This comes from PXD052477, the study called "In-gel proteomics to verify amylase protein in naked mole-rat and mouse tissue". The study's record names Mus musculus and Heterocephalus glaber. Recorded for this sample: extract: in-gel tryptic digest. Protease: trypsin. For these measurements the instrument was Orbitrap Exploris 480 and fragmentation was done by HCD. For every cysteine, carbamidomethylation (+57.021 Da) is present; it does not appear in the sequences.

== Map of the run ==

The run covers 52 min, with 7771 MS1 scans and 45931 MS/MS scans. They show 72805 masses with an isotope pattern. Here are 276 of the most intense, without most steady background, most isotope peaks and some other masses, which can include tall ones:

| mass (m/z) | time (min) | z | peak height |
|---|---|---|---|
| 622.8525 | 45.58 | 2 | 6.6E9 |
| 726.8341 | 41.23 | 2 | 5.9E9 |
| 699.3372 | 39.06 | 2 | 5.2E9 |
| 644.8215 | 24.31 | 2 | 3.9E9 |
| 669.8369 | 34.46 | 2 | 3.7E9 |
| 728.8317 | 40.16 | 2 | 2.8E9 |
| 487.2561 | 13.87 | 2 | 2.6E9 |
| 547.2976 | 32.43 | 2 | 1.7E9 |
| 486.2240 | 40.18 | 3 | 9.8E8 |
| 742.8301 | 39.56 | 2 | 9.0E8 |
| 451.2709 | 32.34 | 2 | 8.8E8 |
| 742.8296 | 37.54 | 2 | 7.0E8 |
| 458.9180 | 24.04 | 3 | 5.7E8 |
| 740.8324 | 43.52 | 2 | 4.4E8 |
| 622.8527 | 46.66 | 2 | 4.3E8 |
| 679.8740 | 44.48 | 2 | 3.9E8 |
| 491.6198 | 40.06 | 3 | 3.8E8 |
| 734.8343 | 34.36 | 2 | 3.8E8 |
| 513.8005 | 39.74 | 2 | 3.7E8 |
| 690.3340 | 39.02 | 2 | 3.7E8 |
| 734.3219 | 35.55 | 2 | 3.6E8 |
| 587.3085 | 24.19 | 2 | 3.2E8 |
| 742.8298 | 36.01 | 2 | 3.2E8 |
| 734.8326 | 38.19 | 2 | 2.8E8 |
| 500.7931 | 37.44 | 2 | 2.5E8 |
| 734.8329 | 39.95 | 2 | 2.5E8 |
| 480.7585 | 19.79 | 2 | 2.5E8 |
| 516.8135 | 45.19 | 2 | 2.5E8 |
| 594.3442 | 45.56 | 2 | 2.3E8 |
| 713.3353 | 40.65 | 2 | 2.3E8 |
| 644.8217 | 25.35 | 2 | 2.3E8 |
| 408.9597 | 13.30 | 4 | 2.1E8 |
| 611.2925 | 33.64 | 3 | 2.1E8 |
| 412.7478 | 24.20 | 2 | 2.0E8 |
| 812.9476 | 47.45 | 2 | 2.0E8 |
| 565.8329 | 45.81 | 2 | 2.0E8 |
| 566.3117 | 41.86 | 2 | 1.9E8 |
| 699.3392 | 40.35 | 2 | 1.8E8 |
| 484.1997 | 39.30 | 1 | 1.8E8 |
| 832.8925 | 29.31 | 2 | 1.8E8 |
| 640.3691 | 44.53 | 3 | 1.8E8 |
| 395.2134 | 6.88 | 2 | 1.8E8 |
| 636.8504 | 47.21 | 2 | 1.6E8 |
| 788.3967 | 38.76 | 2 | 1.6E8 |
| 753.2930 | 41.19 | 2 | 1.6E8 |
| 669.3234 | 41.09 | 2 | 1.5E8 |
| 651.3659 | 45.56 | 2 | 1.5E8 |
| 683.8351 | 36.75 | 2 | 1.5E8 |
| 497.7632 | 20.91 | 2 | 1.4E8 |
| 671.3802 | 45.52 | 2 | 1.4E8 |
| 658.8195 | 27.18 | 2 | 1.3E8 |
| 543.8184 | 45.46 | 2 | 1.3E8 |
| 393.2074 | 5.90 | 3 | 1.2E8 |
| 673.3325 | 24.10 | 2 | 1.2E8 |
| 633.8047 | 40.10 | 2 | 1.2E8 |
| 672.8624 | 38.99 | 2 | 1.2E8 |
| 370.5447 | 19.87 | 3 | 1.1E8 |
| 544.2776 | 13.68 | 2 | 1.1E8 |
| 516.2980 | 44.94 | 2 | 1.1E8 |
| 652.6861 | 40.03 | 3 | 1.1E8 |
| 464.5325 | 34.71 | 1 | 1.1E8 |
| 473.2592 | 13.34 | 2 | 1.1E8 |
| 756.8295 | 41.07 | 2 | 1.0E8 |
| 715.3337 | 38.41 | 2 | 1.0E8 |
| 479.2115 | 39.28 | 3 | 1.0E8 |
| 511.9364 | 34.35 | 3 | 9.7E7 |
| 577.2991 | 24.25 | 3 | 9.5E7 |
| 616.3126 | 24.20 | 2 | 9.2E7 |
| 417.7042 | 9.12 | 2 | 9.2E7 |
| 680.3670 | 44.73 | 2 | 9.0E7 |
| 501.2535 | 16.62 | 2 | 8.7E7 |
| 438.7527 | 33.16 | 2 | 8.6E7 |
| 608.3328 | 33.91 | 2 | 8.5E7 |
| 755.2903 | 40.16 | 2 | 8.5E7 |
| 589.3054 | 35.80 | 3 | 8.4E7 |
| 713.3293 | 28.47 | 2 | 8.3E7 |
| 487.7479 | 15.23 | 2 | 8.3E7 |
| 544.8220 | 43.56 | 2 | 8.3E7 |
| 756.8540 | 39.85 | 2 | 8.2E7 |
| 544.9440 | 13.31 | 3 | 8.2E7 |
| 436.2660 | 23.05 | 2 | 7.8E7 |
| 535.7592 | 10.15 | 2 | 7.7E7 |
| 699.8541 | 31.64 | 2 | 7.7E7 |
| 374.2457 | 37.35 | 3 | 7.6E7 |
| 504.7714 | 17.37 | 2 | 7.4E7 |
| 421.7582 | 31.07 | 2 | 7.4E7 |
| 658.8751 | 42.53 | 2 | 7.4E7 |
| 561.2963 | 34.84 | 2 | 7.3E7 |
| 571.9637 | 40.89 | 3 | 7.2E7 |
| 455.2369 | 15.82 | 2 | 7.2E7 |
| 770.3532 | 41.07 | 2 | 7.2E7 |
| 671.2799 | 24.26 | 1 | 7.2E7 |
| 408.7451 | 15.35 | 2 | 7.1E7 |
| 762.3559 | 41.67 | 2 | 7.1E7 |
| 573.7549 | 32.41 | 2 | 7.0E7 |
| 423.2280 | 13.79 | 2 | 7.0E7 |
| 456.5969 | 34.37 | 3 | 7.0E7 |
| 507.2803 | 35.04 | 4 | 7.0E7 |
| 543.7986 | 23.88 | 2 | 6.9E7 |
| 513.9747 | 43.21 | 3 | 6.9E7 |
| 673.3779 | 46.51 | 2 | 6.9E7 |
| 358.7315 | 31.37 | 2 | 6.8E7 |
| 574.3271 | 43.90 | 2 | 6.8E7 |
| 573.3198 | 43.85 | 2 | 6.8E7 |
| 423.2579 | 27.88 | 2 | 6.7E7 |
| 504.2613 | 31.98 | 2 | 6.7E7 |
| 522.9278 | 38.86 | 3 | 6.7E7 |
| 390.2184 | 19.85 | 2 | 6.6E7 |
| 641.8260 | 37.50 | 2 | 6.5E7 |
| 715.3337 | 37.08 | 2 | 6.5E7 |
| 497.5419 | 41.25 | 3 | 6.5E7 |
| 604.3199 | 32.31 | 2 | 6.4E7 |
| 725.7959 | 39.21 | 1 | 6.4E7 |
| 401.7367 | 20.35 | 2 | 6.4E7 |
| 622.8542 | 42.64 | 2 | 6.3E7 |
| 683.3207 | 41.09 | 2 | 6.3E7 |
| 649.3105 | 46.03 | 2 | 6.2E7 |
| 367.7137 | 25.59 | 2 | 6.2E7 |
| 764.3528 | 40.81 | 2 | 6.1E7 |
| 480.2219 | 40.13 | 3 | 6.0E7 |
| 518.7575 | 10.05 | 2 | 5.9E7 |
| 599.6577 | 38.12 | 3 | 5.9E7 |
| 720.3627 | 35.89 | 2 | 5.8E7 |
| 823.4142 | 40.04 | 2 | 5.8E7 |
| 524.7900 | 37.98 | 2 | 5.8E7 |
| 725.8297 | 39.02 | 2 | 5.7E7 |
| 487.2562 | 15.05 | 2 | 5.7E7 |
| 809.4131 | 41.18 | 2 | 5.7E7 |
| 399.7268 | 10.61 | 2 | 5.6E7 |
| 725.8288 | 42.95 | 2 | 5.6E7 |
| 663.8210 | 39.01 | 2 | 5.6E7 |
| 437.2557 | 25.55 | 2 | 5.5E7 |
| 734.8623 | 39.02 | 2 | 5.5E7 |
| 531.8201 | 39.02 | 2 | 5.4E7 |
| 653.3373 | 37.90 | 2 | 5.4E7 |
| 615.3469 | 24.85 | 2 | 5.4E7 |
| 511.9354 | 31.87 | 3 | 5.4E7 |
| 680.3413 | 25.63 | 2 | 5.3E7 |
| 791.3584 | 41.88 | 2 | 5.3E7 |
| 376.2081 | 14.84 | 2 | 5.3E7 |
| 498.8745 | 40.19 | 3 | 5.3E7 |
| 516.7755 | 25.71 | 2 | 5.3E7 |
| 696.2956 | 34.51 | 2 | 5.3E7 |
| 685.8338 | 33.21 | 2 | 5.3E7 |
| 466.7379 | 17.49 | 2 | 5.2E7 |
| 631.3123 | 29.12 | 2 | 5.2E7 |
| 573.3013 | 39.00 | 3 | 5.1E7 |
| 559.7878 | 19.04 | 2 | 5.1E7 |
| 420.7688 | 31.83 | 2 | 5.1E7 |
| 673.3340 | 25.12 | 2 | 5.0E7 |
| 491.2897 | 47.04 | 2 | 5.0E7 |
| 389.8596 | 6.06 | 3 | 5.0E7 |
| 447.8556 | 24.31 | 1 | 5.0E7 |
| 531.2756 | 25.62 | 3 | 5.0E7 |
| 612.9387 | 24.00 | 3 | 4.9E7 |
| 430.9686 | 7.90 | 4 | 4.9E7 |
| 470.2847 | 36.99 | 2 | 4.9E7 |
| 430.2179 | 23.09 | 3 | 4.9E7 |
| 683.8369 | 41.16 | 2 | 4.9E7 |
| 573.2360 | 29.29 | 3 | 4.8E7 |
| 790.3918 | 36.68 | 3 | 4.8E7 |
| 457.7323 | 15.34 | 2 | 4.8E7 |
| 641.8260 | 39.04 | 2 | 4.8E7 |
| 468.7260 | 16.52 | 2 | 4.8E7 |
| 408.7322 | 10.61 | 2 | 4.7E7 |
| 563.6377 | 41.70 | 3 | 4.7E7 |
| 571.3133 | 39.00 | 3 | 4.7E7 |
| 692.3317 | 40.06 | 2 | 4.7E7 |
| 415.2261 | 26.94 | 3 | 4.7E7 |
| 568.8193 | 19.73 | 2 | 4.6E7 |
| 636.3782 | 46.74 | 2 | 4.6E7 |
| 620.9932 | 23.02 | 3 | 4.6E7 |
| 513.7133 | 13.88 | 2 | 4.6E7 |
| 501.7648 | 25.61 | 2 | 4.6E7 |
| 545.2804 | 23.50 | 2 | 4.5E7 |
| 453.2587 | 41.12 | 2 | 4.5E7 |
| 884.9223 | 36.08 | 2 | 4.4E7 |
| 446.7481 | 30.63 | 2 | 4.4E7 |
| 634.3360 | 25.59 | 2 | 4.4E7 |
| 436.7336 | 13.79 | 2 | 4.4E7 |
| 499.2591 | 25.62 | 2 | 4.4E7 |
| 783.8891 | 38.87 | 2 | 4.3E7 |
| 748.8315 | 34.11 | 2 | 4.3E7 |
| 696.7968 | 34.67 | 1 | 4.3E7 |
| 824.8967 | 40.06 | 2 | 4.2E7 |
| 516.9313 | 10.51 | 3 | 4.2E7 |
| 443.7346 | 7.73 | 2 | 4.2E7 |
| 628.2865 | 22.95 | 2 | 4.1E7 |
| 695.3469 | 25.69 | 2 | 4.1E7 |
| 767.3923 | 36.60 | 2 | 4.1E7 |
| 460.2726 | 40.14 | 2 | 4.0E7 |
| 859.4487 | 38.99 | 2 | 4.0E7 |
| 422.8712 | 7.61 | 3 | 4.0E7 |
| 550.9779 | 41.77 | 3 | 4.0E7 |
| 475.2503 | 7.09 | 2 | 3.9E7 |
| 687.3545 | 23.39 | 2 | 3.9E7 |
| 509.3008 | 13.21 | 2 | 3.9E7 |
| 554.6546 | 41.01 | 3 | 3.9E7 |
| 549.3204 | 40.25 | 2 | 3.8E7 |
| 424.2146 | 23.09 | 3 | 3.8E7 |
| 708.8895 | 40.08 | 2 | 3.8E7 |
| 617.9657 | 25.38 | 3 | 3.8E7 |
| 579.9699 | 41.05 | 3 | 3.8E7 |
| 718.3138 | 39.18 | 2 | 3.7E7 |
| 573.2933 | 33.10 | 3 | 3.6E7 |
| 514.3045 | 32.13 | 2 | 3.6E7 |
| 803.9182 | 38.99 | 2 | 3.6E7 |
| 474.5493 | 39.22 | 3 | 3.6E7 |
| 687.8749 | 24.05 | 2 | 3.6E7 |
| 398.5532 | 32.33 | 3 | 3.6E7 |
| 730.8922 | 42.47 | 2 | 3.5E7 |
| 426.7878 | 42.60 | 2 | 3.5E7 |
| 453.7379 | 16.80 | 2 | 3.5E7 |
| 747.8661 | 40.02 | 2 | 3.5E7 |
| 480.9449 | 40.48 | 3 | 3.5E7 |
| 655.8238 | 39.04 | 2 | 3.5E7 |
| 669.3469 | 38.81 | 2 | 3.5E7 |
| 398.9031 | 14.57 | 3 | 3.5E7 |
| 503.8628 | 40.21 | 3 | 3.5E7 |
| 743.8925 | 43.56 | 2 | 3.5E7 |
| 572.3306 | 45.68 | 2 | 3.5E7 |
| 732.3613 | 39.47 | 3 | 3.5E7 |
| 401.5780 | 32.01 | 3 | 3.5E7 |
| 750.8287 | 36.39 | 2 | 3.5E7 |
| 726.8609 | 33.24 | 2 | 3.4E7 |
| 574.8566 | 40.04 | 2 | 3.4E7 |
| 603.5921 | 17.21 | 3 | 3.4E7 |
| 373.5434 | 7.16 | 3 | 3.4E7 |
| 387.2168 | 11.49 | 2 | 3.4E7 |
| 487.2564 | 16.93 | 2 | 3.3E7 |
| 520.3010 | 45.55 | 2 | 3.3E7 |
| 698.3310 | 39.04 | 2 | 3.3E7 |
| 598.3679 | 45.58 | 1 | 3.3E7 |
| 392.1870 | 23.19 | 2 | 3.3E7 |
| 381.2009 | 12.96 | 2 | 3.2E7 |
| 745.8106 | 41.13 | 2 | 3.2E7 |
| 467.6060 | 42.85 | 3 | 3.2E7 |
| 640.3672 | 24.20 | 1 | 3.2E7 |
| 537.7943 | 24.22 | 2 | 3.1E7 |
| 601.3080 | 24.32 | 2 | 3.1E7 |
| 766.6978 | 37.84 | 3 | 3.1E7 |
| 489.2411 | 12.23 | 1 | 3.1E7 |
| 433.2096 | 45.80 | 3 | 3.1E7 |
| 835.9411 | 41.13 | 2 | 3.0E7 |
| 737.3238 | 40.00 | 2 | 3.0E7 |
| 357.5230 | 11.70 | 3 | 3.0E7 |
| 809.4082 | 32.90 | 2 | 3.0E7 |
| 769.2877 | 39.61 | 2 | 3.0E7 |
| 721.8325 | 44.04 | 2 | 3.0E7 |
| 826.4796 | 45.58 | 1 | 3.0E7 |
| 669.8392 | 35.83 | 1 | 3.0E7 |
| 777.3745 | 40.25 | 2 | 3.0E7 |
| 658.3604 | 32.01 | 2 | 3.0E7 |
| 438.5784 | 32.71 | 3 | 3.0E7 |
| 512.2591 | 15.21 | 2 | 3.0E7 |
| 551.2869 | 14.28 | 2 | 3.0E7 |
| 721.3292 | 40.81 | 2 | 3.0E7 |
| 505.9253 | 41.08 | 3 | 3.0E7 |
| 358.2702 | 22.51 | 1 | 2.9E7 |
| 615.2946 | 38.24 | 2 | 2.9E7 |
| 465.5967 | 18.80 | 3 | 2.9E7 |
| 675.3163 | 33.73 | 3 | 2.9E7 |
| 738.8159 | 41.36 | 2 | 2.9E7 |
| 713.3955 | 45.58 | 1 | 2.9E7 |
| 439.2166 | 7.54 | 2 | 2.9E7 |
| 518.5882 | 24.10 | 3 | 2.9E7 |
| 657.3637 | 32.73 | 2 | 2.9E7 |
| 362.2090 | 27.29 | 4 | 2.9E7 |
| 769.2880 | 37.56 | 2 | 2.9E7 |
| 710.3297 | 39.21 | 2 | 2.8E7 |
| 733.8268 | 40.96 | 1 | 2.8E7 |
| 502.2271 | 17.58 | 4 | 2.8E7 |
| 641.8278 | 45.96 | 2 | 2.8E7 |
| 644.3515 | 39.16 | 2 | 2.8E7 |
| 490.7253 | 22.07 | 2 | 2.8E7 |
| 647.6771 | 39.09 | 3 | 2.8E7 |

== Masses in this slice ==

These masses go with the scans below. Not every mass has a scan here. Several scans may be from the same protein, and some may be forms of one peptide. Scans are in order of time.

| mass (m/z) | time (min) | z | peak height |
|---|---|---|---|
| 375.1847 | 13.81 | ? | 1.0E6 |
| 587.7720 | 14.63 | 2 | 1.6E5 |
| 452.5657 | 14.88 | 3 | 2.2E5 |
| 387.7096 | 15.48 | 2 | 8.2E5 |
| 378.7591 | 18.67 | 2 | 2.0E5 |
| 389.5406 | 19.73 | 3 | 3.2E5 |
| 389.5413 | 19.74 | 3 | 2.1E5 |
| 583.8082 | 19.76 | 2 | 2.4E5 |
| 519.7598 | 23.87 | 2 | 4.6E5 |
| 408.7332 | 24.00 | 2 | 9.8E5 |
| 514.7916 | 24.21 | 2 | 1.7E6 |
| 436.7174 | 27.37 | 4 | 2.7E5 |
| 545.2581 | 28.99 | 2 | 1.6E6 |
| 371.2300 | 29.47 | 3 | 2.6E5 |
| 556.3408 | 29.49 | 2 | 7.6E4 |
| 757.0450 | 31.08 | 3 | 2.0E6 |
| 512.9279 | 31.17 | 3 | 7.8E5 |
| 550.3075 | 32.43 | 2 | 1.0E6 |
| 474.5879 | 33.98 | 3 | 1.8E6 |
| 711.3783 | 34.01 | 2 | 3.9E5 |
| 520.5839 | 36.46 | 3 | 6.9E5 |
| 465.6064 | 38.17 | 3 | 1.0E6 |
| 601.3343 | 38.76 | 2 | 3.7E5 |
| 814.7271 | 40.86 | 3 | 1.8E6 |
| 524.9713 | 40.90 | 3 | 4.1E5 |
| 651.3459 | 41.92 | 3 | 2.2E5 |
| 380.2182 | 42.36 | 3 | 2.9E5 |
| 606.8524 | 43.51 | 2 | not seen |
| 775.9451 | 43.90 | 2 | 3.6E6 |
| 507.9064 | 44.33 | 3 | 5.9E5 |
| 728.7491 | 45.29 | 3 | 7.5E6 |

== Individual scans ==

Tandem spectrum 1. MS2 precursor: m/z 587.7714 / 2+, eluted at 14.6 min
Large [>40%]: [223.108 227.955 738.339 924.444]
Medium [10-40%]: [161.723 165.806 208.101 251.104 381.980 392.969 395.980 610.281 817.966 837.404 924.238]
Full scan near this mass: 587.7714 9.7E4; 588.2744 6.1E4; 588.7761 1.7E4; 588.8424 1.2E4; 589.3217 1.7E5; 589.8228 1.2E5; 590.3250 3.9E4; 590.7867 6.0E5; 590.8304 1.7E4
Fragment annotation: 738.339 is y8 | 223.108 is a2 | 924.444 is y10 | 610.281 is y6 | 251.104 is b2 | 837.404 is y9
Plausible peptides:
* SYSVGASSSSSR: 90%
From: Cleavage and polyadenylation specificity factor subunit 7 (Cpsf7, A0AAX6QII0, Heterocephalus glaber)

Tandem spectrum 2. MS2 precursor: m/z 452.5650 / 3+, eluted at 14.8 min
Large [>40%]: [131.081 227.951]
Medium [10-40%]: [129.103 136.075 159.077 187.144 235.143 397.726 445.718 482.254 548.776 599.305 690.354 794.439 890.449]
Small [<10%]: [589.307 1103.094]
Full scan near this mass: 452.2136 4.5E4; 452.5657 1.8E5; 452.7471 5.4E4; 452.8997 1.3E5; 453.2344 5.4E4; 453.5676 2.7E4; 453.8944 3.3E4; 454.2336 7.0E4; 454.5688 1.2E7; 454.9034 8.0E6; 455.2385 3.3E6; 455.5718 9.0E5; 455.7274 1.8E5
Fragment annotation: 131.081 is a2 | 794.439 is y7 | 159.077 is b2 | 129.103 is y1-18 | 599.305 is y11^2+ | 482.254 is y4 | 548.776 is y10^2+ | 397.726 is y7^2+
Plausible peptides:
* SATTSNPSKFTSK: 85%
* other: 15%
From: Cysteine and glycine-rich protein 3 (CSRP3, G5AR19, Heterocephalus glaber)

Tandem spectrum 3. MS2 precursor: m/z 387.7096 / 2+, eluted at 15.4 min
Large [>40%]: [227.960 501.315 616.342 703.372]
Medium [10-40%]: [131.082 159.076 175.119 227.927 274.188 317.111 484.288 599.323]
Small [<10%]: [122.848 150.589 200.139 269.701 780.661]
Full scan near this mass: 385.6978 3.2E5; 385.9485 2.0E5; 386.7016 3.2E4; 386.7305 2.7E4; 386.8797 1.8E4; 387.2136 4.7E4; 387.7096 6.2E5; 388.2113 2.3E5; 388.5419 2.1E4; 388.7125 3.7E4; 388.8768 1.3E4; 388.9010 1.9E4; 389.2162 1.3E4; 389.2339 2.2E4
Fragment annotation: 616.342 is y5 | 703.372 is y6 | 501.315 is y4 | 175.119 is y1 | 131.082 is a2 | 274.188 is y2 | 159.076 is b2 | 484.288 is y4-17 | 317.111 is SDN internal
Plausible peptides:
* ASDNLVR: 99%
From: Talin-2 (GW7_00150, G5AWB5, Heterocephalus glaber)

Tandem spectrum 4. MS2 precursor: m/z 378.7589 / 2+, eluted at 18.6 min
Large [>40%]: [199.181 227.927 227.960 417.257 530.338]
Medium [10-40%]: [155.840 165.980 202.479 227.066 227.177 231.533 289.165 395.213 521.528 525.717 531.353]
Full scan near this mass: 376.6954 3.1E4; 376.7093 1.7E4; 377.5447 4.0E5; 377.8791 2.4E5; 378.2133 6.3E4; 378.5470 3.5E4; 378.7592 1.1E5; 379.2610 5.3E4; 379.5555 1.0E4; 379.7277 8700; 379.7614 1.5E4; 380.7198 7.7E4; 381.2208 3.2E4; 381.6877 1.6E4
Fragment annotation: 530.338 is y5 | 417.257 is y4 | 199.181 is a2 | 289.165 is y3 | 227.177 is b2
Plausible peptides:
* LLIKGGR: 60%
* other: 40%
From: Dihydropyrimidinase-related protein 3 (Dpysl3, Q62188, Mus musculus), if the peptide is right

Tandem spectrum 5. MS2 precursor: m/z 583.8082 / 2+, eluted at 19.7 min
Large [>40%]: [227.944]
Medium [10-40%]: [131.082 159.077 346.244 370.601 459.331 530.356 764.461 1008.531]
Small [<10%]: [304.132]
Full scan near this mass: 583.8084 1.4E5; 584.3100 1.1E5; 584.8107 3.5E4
Fragment annotation: 131.082 is a2 | 1008.531 is y9 | 764.461 is y7 | 159.077 is b2 | 346.244 is y3 | 459.331 is y4 | 530.356 is y5
Plausible peptides:
* SADEAYAIAKK: 99%
From: Succinate--CoA ligase [ADP-forming] subunit beta, mitochondrial (Sucla2, G5BTQ7, Heterocephalus glaber)

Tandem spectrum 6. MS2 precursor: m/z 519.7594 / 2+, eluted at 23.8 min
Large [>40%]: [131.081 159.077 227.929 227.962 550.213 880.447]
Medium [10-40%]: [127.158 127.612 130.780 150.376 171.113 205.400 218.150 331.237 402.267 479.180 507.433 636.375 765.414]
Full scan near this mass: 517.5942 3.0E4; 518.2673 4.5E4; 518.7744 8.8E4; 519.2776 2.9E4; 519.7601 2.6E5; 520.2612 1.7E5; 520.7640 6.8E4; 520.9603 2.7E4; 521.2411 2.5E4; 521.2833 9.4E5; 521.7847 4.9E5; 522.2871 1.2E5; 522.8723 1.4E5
Compared with scan 5, the neutral mass is about 128.10 Da lighter. The peaks in common include that scan's b2. Shifted by that mass: that scan's y3 to 218.150 (y2 here), y4 to 331.237 (y3 here), y5 to 402.267 (y4 here), y7 to 636.375 (y6 here), y9 to 880.447 (y8 here).
Fragment annotation: 131.081 is a2 | 159.077 is b2 | 880.447 is y8 | 636.375 is y6 | 331.237 is y3 | 765.414 is y7 | 402.267 is y4 | 479.180 is DEAY internal | 218.150 is y2
Plausible peptides:
* SADEAYAIAK: 99%
From: Succinate--CoA ligase [ADP-forming] subunit beta, mitochondrial (Sucla2, G5BTQ7, Heterocephalus glaber)

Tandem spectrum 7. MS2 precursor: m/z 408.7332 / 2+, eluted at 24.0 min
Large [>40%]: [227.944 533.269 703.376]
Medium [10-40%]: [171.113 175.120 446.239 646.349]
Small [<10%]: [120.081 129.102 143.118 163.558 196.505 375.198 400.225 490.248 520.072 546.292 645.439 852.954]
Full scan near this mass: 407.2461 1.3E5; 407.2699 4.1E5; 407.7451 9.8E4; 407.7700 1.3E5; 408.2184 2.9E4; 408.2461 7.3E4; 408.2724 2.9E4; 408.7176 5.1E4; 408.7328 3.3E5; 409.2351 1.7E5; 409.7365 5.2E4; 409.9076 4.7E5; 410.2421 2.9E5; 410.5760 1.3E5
Fragment annotation: 533.269 is y5 | 703.376 is y7 | 646.349 is y6 | 175.120 is y1 | 446.239 is y4 | 171.113 is b2 | 375.198 is y3 | 143.118 is a2
Plausible peptides:
* LGISAAER: 99%
From: Methionine--tRNA ligase, mitochondrial (Mars2, A0AAX6QAX6, Heterocephalus glaber)

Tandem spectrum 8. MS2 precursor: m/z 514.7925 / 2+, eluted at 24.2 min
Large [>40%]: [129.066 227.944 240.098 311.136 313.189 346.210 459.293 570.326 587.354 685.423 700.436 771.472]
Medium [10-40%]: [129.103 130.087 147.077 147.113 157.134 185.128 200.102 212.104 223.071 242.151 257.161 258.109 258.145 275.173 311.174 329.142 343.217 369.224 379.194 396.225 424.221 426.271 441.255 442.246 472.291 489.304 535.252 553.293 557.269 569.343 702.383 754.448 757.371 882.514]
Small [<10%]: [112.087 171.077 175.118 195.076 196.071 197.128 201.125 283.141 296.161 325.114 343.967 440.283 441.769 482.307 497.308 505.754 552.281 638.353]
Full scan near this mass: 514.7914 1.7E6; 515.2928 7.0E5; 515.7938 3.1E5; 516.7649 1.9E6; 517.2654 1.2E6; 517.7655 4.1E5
Fragment annotation: 771.472 is y7 | 240.098 is b2-18 | 311.136 is b3-18 | 587.354 is y5 | 570.326 is y5-17 | 459.293 is y4 | 700.436 is y6 | 346.210 is y3 | 313.189 is QAI internal | 424.221 is b4-18 | 275.173 is y2 | 258.145 is y2-17 | 147.113 is y1 | 129.103 is y1-18 | 157.134 is AI-28 internal | 258.109 is b2 | 200.102 is QA internal | 329.142 is b3 | 242.151 is IQ internal | 257.161 is y2-18 | 130.087 is y1-17 | 426.271 is AIQL internal | 882.514 is y8-17 | 754.448 is y7-17 | 185.128 is AI internal | 552.281 is b5-18
Plausible peptides:
* EQAIQLAQK: 99%
From: Succinate--CoA ligase [ADP-forming] subunit beta, mitochondrial (Sucla2, G5BTQ7, Heterocephalus glaber)

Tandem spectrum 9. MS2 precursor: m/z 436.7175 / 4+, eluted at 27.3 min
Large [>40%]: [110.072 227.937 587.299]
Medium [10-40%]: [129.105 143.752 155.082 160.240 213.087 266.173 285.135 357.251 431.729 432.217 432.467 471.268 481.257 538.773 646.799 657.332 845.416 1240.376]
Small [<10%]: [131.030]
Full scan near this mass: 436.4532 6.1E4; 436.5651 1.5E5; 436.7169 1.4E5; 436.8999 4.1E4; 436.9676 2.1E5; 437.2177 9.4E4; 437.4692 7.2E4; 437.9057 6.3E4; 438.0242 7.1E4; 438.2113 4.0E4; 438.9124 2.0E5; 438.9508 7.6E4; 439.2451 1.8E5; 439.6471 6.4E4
Fragment annotation: 587.299 is y10^2+ | 110.072 is H immonium | 481.257 is y8^2+ | 538.773 is y9^2+ | 432.217 is p-18^4+ | 213.087 is PD internal | 285.135 is FH internal | 266.173 is y4^2+ | 431.729 is y7^2+ | 845.416 is y7-17 | 432.467 is p-18^4+ M+1
Plausible peptides:
* QASFHPDVSDEVRTR: 90%
From: Talin-2 (GW7_00150, G5AWB5, Heterocephalus glaber)

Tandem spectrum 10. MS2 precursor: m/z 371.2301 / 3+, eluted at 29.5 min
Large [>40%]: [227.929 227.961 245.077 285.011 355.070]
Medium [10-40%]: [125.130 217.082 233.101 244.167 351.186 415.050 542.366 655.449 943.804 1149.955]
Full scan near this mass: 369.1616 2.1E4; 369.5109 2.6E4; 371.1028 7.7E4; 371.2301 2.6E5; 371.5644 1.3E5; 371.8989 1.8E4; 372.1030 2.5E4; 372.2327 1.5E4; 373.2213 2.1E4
Fragment annotation: 542.366 is y5 | 655.449 is y6 | 244.167 is y2
Plausible peptides:
* LDEVIVKAPK: 90%
From: Monocarboxylate transporter 2 (Slc16a7, G5BJ18, Heterocephalus glaber)

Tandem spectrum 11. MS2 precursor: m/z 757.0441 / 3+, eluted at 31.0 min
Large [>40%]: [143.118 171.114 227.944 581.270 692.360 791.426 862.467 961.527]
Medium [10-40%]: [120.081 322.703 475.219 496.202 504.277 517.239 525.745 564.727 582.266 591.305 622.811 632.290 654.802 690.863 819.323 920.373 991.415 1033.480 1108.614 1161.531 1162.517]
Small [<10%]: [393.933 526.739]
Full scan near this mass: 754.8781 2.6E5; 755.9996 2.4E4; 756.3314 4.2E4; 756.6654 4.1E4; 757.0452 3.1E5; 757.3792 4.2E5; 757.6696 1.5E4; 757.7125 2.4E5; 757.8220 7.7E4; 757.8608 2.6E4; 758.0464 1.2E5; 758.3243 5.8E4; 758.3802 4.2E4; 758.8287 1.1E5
Fragment annotation: 862.467 is y9 | 692.360 is y7 | 961.527 is y10 | 143.118 is a2 | 171.114 is b2 | 581.270 is b11^2+ | 791.426 is y8 | 120.081 is F immonium | 591.305 is y6 | 654.802 is b12^2+ | 1161.531 is b11 | 504.277 is y5 | 1108.614 is y11 | 517.239 is b10^2+ | 1033.480 is b10
Plausible peptides:
* AVATGKM[+15.9949]DENQFVAVTSTNAAK: 90%
From: Dihydropyrimidinase-related protein 3 (Dpysl3, Q62188, Mus musculus) (or a close relative)

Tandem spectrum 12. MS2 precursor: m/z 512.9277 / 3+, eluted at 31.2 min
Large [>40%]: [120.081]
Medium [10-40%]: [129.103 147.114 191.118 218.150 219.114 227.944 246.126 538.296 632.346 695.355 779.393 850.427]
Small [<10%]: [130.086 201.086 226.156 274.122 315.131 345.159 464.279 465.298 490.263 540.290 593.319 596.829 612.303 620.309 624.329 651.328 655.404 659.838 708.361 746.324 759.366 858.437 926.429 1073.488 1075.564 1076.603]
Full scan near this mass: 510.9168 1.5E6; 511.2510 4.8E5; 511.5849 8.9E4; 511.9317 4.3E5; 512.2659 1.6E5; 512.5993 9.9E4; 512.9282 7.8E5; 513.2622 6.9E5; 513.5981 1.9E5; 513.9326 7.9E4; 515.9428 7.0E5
Fragment annotation: 120.081 is F immonium | 850.427 is y8 | 538.296 is y10^2+ | 695.355 is y13^2+ | 129.103 is y1-18 | 191.118 is a2 | 218.150 is y2 | 219.114 is b2 | 779.393 is y7 | 147.114 is y1 | 659.838 is y12^2+ | 226.156 is PK internal | 201.086 is AE internal | 1075.564 is y10 | 1073.488 is b10 | 130.086 is y1-17 | 651.328 is y12-17^2+ | 612.303 is PKAADE internal | 926.429 is b9-18 | 315.131 is AEN internal | 464.279 is y4 | 593.319 is y5 | 708.361 is y6
Plausible peptides:
* FAENPKAADEFVAK: 99%
From: Hydroxyacyl-coenzyme A dehydrogenase, mitochondrial (HADH, A0A0P6JGZ3, Heterocephalus glaber)

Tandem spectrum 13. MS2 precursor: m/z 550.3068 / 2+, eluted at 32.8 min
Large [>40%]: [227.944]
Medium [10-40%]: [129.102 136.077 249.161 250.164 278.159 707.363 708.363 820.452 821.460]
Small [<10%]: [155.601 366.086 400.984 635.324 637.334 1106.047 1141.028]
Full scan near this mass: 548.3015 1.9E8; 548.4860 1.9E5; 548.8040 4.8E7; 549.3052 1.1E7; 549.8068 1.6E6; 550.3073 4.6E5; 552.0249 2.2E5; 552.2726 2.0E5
Fragment annotation: -
Plausible peptides: no reliable match

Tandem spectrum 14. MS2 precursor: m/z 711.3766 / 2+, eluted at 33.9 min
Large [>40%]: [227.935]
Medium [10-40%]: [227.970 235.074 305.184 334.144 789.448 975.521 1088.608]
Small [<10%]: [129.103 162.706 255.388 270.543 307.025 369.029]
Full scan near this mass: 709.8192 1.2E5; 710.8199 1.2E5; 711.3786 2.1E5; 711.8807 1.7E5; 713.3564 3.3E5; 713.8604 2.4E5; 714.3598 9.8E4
Fragment annotation: 334.144 is b3 | 975.521 is y9 | 235.074 is b2 | 789.448 is y8 | 1088.608 is y10 | 305.184 is y3 | 129.103 is y1-18
Plausible peptides:
* M[+15.9949]SVIWDKAVATGK: 90%
From: Dihydropyrimidinase-related protein 3 (Dpysl3, Q62188, Mus musculus)

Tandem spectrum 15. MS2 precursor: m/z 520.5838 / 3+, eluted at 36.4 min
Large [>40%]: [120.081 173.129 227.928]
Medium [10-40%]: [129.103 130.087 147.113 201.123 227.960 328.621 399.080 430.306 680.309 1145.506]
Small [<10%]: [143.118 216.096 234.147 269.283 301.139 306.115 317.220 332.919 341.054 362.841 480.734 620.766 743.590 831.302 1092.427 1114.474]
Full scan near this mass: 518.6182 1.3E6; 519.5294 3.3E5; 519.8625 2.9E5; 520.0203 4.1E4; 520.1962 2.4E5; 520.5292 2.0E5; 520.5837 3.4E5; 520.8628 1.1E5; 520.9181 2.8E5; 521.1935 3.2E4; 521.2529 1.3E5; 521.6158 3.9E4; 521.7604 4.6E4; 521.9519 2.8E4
Fragment annotation: -
Plausible peptides: none found

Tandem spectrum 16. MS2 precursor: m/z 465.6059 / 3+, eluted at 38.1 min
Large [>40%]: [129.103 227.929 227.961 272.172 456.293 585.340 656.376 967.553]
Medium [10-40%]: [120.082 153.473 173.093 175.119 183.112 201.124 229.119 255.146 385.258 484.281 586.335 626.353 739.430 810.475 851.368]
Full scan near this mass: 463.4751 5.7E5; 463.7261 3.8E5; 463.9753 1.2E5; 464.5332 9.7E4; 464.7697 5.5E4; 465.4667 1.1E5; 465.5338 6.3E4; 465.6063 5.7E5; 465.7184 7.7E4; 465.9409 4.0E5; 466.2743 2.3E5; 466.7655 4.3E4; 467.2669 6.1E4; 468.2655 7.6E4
Fragment annotation: 456.293 is y4 | 585.340 is y5 | 656.376 is y6 | 967.553 is y9 | 272.172 is y2 | 255.146 is y2-17 | 739.430 is b7 | 626.353 is b6 | 385.258 is y3 | 810.475 is b8 | 175.119 is y1 | 484.281 is y9^2+ | 201.124 is a2 | 229.119 is b2
Plausible peptides:
* LDAKPTLAEALPR: 99%
From: Septin-9 (Sept9, A0AAX6PV95, Heterocephalus glaber)

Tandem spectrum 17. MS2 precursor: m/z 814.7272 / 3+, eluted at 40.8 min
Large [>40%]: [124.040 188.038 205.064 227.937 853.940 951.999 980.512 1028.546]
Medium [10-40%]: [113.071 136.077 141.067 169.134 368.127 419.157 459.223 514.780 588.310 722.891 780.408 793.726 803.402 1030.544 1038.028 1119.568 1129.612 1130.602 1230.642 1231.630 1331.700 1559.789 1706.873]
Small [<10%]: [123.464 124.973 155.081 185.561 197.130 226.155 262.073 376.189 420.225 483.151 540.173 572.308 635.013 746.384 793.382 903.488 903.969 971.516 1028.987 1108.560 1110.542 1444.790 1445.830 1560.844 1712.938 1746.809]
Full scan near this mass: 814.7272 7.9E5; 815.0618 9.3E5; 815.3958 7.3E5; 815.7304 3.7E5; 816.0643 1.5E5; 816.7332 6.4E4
Fragment annotation: 1028.546 is y11 | 980.512 is y20^2+ | 205.064 is b2 | 853.940 is y17^2+ | 951.999 is y19^2+ | 1038.028 is y21^2+ | 1119.568 is y22^2+ | 803.402 is y9 | 1331.700 is y14 | 1230.642 is y13 | 722.891 is y15^2+ | 588.310 is y6 | 136.077 is Y immonium | 780.408 is y16^2+ | 141.067 is b2-64 | 459.223 is PVFD internal | 514.780 is y11^2+ | 368.127 is b3 | 419.157 is b4-64 | 1129.612 is y12 | 1559.789 is y16 | 1706.873 is y17 | 169.134 is PV-28 internal | 746.384 is y8 | 1110.542 is y22-18^2+ | 226.155 is PK internal | 971.516 is y20-18^2+ | 1444.790 is y15 | 903.488 is y18^2+ | 572.308 is PVFDL internal | 197.130 is PV internal | 540.173 is b5 | 420.225 is y4 | 376.189 is FDL internal | 155.081 is GP internal | 483.151 is b4
Plausible peptides:
* GM[+15.9949]YDGPVFDLTTTPKGGTPAGSTR: 99%
From: Dihydropyrimidinase-related protein 3 (Dpysl3, Q62188, Mus musculus)

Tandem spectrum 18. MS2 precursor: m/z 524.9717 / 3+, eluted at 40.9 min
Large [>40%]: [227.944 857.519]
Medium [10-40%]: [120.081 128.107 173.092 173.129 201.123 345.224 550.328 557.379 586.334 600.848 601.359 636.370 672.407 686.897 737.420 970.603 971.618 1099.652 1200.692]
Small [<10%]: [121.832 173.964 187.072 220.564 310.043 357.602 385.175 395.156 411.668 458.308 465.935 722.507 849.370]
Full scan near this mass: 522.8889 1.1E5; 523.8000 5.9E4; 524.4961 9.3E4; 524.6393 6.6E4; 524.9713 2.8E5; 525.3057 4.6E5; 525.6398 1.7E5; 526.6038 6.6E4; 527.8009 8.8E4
Fragment annotation: 857.519 is y8 | 173.129 is a2 | 686.897 is y13^2+ | 600.848 is y11^2+ | 970.603 is y9 | 672.407 is y6 | 737.420 is y14^2+ | 201.123 is b2 | 636.370 is y12^2+ | 557.379 is y5 | 1099.652 is y10 | 550.328 is y10^2+ | 173.092 is TA internal | 1200.692 is y11 | 345.224 is y3 | 458.308 is y4
Plausible peptides:
* VTTATEIGKDVIGLR: 99%
From: Coatomer subunit alpha (GW7_00524, G5BWK3, Heterocephalus glaber)

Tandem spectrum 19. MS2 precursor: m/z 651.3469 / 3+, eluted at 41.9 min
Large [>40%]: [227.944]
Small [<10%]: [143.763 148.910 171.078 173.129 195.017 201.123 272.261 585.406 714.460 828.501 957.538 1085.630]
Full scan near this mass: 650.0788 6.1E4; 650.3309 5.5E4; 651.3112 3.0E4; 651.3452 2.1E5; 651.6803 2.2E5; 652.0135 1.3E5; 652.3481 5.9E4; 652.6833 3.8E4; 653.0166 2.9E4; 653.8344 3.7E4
Fragment annotation: 173.129 is a2 | 585.406 is y5 | 1085.630 is y9 | 828.501 is y7 | 957.538 is y8 | 201.123 is b2 | 714.460 is y6
Plausible peptides:
* SLM[+15.9949]EQYVKENEALLLR: 90%
From: Fermitin family homolog 2 isoform X5 (Fermt2, A0AAX6QXK9, Heterocephalus glaber)

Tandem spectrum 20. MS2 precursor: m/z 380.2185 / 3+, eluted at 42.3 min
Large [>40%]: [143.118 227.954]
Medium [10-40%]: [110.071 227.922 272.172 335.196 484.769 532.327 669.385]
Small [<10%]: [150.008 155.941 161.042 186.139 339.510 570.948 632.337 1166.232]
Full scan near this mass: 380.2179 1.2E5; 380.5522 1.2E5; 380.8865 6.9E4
Fragment annotation: 143.118 is a2 | 532.327 is y4 | 335.196 is y5^2+ | 484.769 is y8^2+ | 669.385 is y5 | 110.071 is H immonium | 272.172 is y2
Plausible peptides:
* GLGELHFLPR: 90%
From: Methionine--tRNA ligase, mitochondrial (Mars2, A0AAX6QAX6, Heterocephalus glaber)

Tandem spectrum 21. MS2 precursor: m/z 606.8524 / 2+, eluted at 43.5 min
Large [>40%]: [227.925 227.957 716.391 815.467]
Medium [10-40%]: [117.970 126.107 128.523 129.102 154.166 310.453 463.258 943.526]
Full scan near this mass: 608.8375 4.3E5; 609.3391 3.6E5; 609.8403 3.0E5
Fragment annotation: 716.391 is y6 | 815.467 is y7 | 943.526 is y8 | 463.258 is y8-18^2+
Plausible peptides:
* LGVQVGEELLR: 90%
From: Na(+)/H(+) exchange regulatory cofactor NHE-RF (SLC9A3R1, A0A0P6JC50, Heterocephalus glaber)

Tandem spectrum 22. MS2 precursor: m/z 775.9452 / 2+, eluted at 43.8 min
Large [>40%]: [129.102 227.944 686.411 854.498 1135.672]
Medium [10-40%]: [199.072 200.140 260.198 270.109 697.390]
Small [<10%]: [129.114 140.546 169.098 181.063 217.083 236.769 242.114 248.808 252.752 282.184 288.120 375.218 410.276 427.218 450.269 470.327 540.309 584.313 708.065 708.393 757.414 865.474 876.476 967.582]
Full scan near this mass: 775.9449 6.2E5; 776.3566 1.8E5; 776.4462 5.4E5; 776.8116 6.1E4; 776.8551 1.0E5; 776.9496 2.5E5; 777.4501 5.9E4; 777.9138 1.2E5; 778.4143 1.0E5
Fragment annotation: 1135.672 is y11 | 129.102 is y1-18 | 854.498 is y8 | 686.411 is y6 | 270.109 is b3-18 | 200.140 is AK internal | 697.390 is b7 | 199.072 is b2-18 | 260.198 is y2 | 169.098 is PA internal | 427.218 is PLTD internal | 410.276 is KPAI internal | 967.582 is y9 | 450.269 is PAIPA internal | 282.184 is PAI internal | 865.474 is b9 | 217.083 is b2 | 375.218 is y3 | 288.120 is b3 | 584.313 is b6
Plausible peptides:
* [+42.0106]-SSAKPAIPAPLTDLK: 99%
From: aldehyde dehydrogenase (NAD(+)) (LOC101696832, A0AAX6RPB0, Heterocephalus glaber)

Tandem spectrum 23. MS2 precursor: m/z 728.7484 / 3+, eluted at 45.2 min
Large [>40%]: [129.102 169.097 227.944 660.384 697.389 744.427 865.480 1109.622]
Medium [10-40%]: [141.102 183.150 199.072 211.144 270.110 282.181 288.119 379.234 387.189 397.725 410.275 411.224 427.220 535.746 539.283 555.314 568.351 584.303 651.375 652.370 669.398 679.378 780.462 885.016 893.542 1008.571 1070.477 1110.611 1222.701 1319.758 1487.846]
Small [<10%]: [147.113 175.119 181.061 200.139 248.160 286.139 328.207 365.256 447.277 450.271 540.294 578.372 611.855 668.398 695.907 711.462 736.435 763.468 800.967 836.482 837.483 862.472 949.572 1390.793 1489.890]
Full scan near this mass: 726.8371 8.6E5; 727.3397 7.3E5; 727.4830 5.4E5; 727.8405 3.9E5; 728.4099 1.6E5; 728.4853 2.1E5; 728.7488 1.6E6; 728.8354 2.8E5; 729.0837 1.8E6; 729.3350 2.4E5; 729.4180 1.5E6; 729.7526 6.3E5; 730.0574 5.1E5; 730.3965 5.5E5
Against scan 22, this peptide measures about 633.35 Da heavier. Recurring here: scan 22's b3, b6, b7 and b9. Moved by the same mass: scan 22's y2 to 893.542 (y7 here), y3 to 1008.571 (y8 here), y6 to 1319.758 (y11 here), y8 to 1487.846 (y13 here).
Fragment annotation: 129.102 is y1-18 | 697.389 is b7 | 660.384 is y11^2+ | 865.480 is b9 | 169.097 is PA internal | 744.427 is y13^2+ | 1109.622 is y9 | 1319.758 is y11 | 282.181 is PAI internal | 584.303 is b6 | 652.370 is y5 | 1487.846 is y13 | 780.462 is y6 | 893.542 is y7 | 183.150 is IP-28 internal | 427.220 is PLTD internal | 1008.571 is y8 | 270.110 is b3-18 | 555.314 is y9^2+ | 410.275 is KPAI internal | 141.102 is PA-28 internal | 539.283 is y4 | 199.072 is b2-18 | 1222.701 is y10 | 397.725 is b8^2+ | 669.398 is a7 | 885.016 is y16^2+ | 651.375 is y11-18^2+ | 379.234 is PAIP internal | 288.119 is b3 | 411.224 is y3 | 211.144 is IP internal | 679.378 is b7-18 | 800.967 is y14^2+ | 837.483 is a9 | 248.160 is y2 | 450.271 is PAIPA internal | 200.139 is AK internal | 1390.793 is y12 | 147.113 is y1 | 836.482 is y15^2+ | 695.907 is y12^2+ | 447.277 is y7^2+ | 611.855 is y10^2+ | 668.398 is PLTDLK internal
Plausible peptides:
* [+42.0106]-SSAKPAIPAPLTDLKIQYTK: 99%
From: aldehyde dehydrogenase (NAD(+)) (LOC101696832, A0AAX6RPB0, Heterocephalus glaber)

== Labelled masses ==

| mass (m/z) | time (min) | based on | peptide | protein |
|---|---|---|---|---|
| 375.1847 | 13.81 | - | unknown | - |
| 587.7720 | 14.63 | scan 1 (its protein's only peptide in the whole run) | SYSVGASSSSSR | Cpsf7 (rests on one peptide) |
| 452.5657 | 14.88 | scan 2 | SATTSNPSKFTSK | CSRP3 |
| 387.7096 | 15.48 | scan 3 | ASDNLVR | Talin-2 (G5AWB5) |
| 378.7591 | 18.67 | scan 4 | LLIKGGR (uncertain) | Dpysl3, if the peptide is right |
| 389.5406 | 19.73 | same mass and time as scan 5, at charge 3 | SADEAYAIAKK | Sucla2 |
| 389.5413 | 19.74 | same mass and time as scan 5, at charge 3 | SADEAYAIAKK | Sucla2 |
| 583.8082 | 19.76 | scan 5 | SADEAYAIAKK | Sucla2 |
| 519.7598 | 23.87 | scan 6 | SADEAYAIAK | Sucla2 |
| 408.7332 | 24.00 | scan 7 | LGISAAER | Mars2 |
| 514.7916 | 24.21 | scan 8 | EQAIQLAQK | Sucla2 |
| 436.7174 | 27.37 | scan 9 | QASFHPDVSDEVRTR | Talin-2 (G5AWB5) |
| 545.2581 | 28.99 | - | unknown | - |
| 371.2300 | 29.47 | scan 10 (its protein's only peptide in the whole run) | LDEVIVKAPK | Slc16a7 (rests on one peptide) |
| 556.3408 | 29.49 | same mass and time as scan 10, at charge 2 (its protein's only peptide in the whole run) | LDEVIVKAPK | Slc16a7 (rests on one peptide) |
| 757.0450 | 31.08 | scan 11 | AVATGKM[+15.9949]DENQFVAVTSTNAAK | Dpysl3 (or a close relative) |
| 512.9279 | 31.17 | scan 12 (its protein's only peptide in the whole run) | FAENPKAADEFVAK | HADH (rests on one peptide) |
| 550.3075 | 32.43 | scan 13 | unknown | - |
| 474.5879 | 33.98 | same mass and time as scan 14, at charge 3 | M[+15.9949]SVIWDKAVATGK | Dpysl3 |
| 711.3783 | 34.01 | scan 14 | M[+15.9949]SVIWDKAVATGK | Dpysl3 |
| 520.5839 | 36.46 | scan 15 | unknown | - |
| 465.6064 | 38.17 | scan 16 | LDAKPTLAEALPR | Sept9 |
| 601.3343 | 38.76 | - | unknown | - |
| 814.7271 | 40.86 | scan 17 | GM[+15.9949]YDGPVFDLTTTPKGGTPAGSTR | Dpysl3 |
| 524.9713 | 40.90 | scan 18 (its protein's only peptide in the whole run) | VTTATEIGKDVIGLR | Coatomer subunit alpha (G5BWK3) (rests on one peptide) |
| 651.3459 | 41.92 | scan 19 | SLM[+15.9949]EQYVKENEALLLR | Fermt2 |
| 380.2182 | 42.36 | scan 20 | GLGELHFLPR | Mars2 |
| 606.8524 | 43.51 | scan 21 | LGVQVGEELLR | SLC9A3R1 |
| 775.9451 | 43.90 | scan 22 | [+42.0106]-SSAKPAIPAPLTDLK | aldehyde dehydrogenase (NAD(+)) (A0AAX6RPB0) |
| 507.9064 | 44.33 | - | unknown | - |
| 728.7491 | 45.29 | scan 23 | [+42.0106]-SSAKPAIPAPLTDLKIQYTK | aldehyde dehydrogenase (NAD(+)) (A0AAX6RPB0) |

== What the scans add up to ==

- Scans 3 and 9: 2 peptides of Talin-2 (GW7_00150, G5AWB5, Heterocephalus glaber). These scans cover residues 2380-2394 and 2640-2646 of its 2715 residues.
- Scans 5, 6 and 8: 3 peptides of Succinate--CoA ligase [ADP-forming] subunit beta, mitochondrial (Sucla2, G5BTQ7, Heterocephalus glaber). These scans cover residues 79-89 and 217-225 of its 463 residues.
- Scans 7 and 20: 2 peptides of Methionine--tRNA ligase, mitochondrial (Mars2, A0AAX6QAX6, Heterocephalus glaber). These scans cover residues 539-556 of its 593 residues.
- Scans 11, 14 and 17: 3 peptides of Dihydropyrimidinase-related protein 3 (Dpysl3, Q62188, Mus musculus). These scans cover residues 362-390 and 497-520 of its 570 residues. 1 of the peptides could also come from a close relative. Scan 4 may belong here too.
- Scans 22 and 23: 2 peptides of aldehyde dehydrogenase (NAD(+)) (LOC101696832, A0AAX6RPB0, Heterocephalus glaber). These scans cover residues 2-21 of its 483 residues.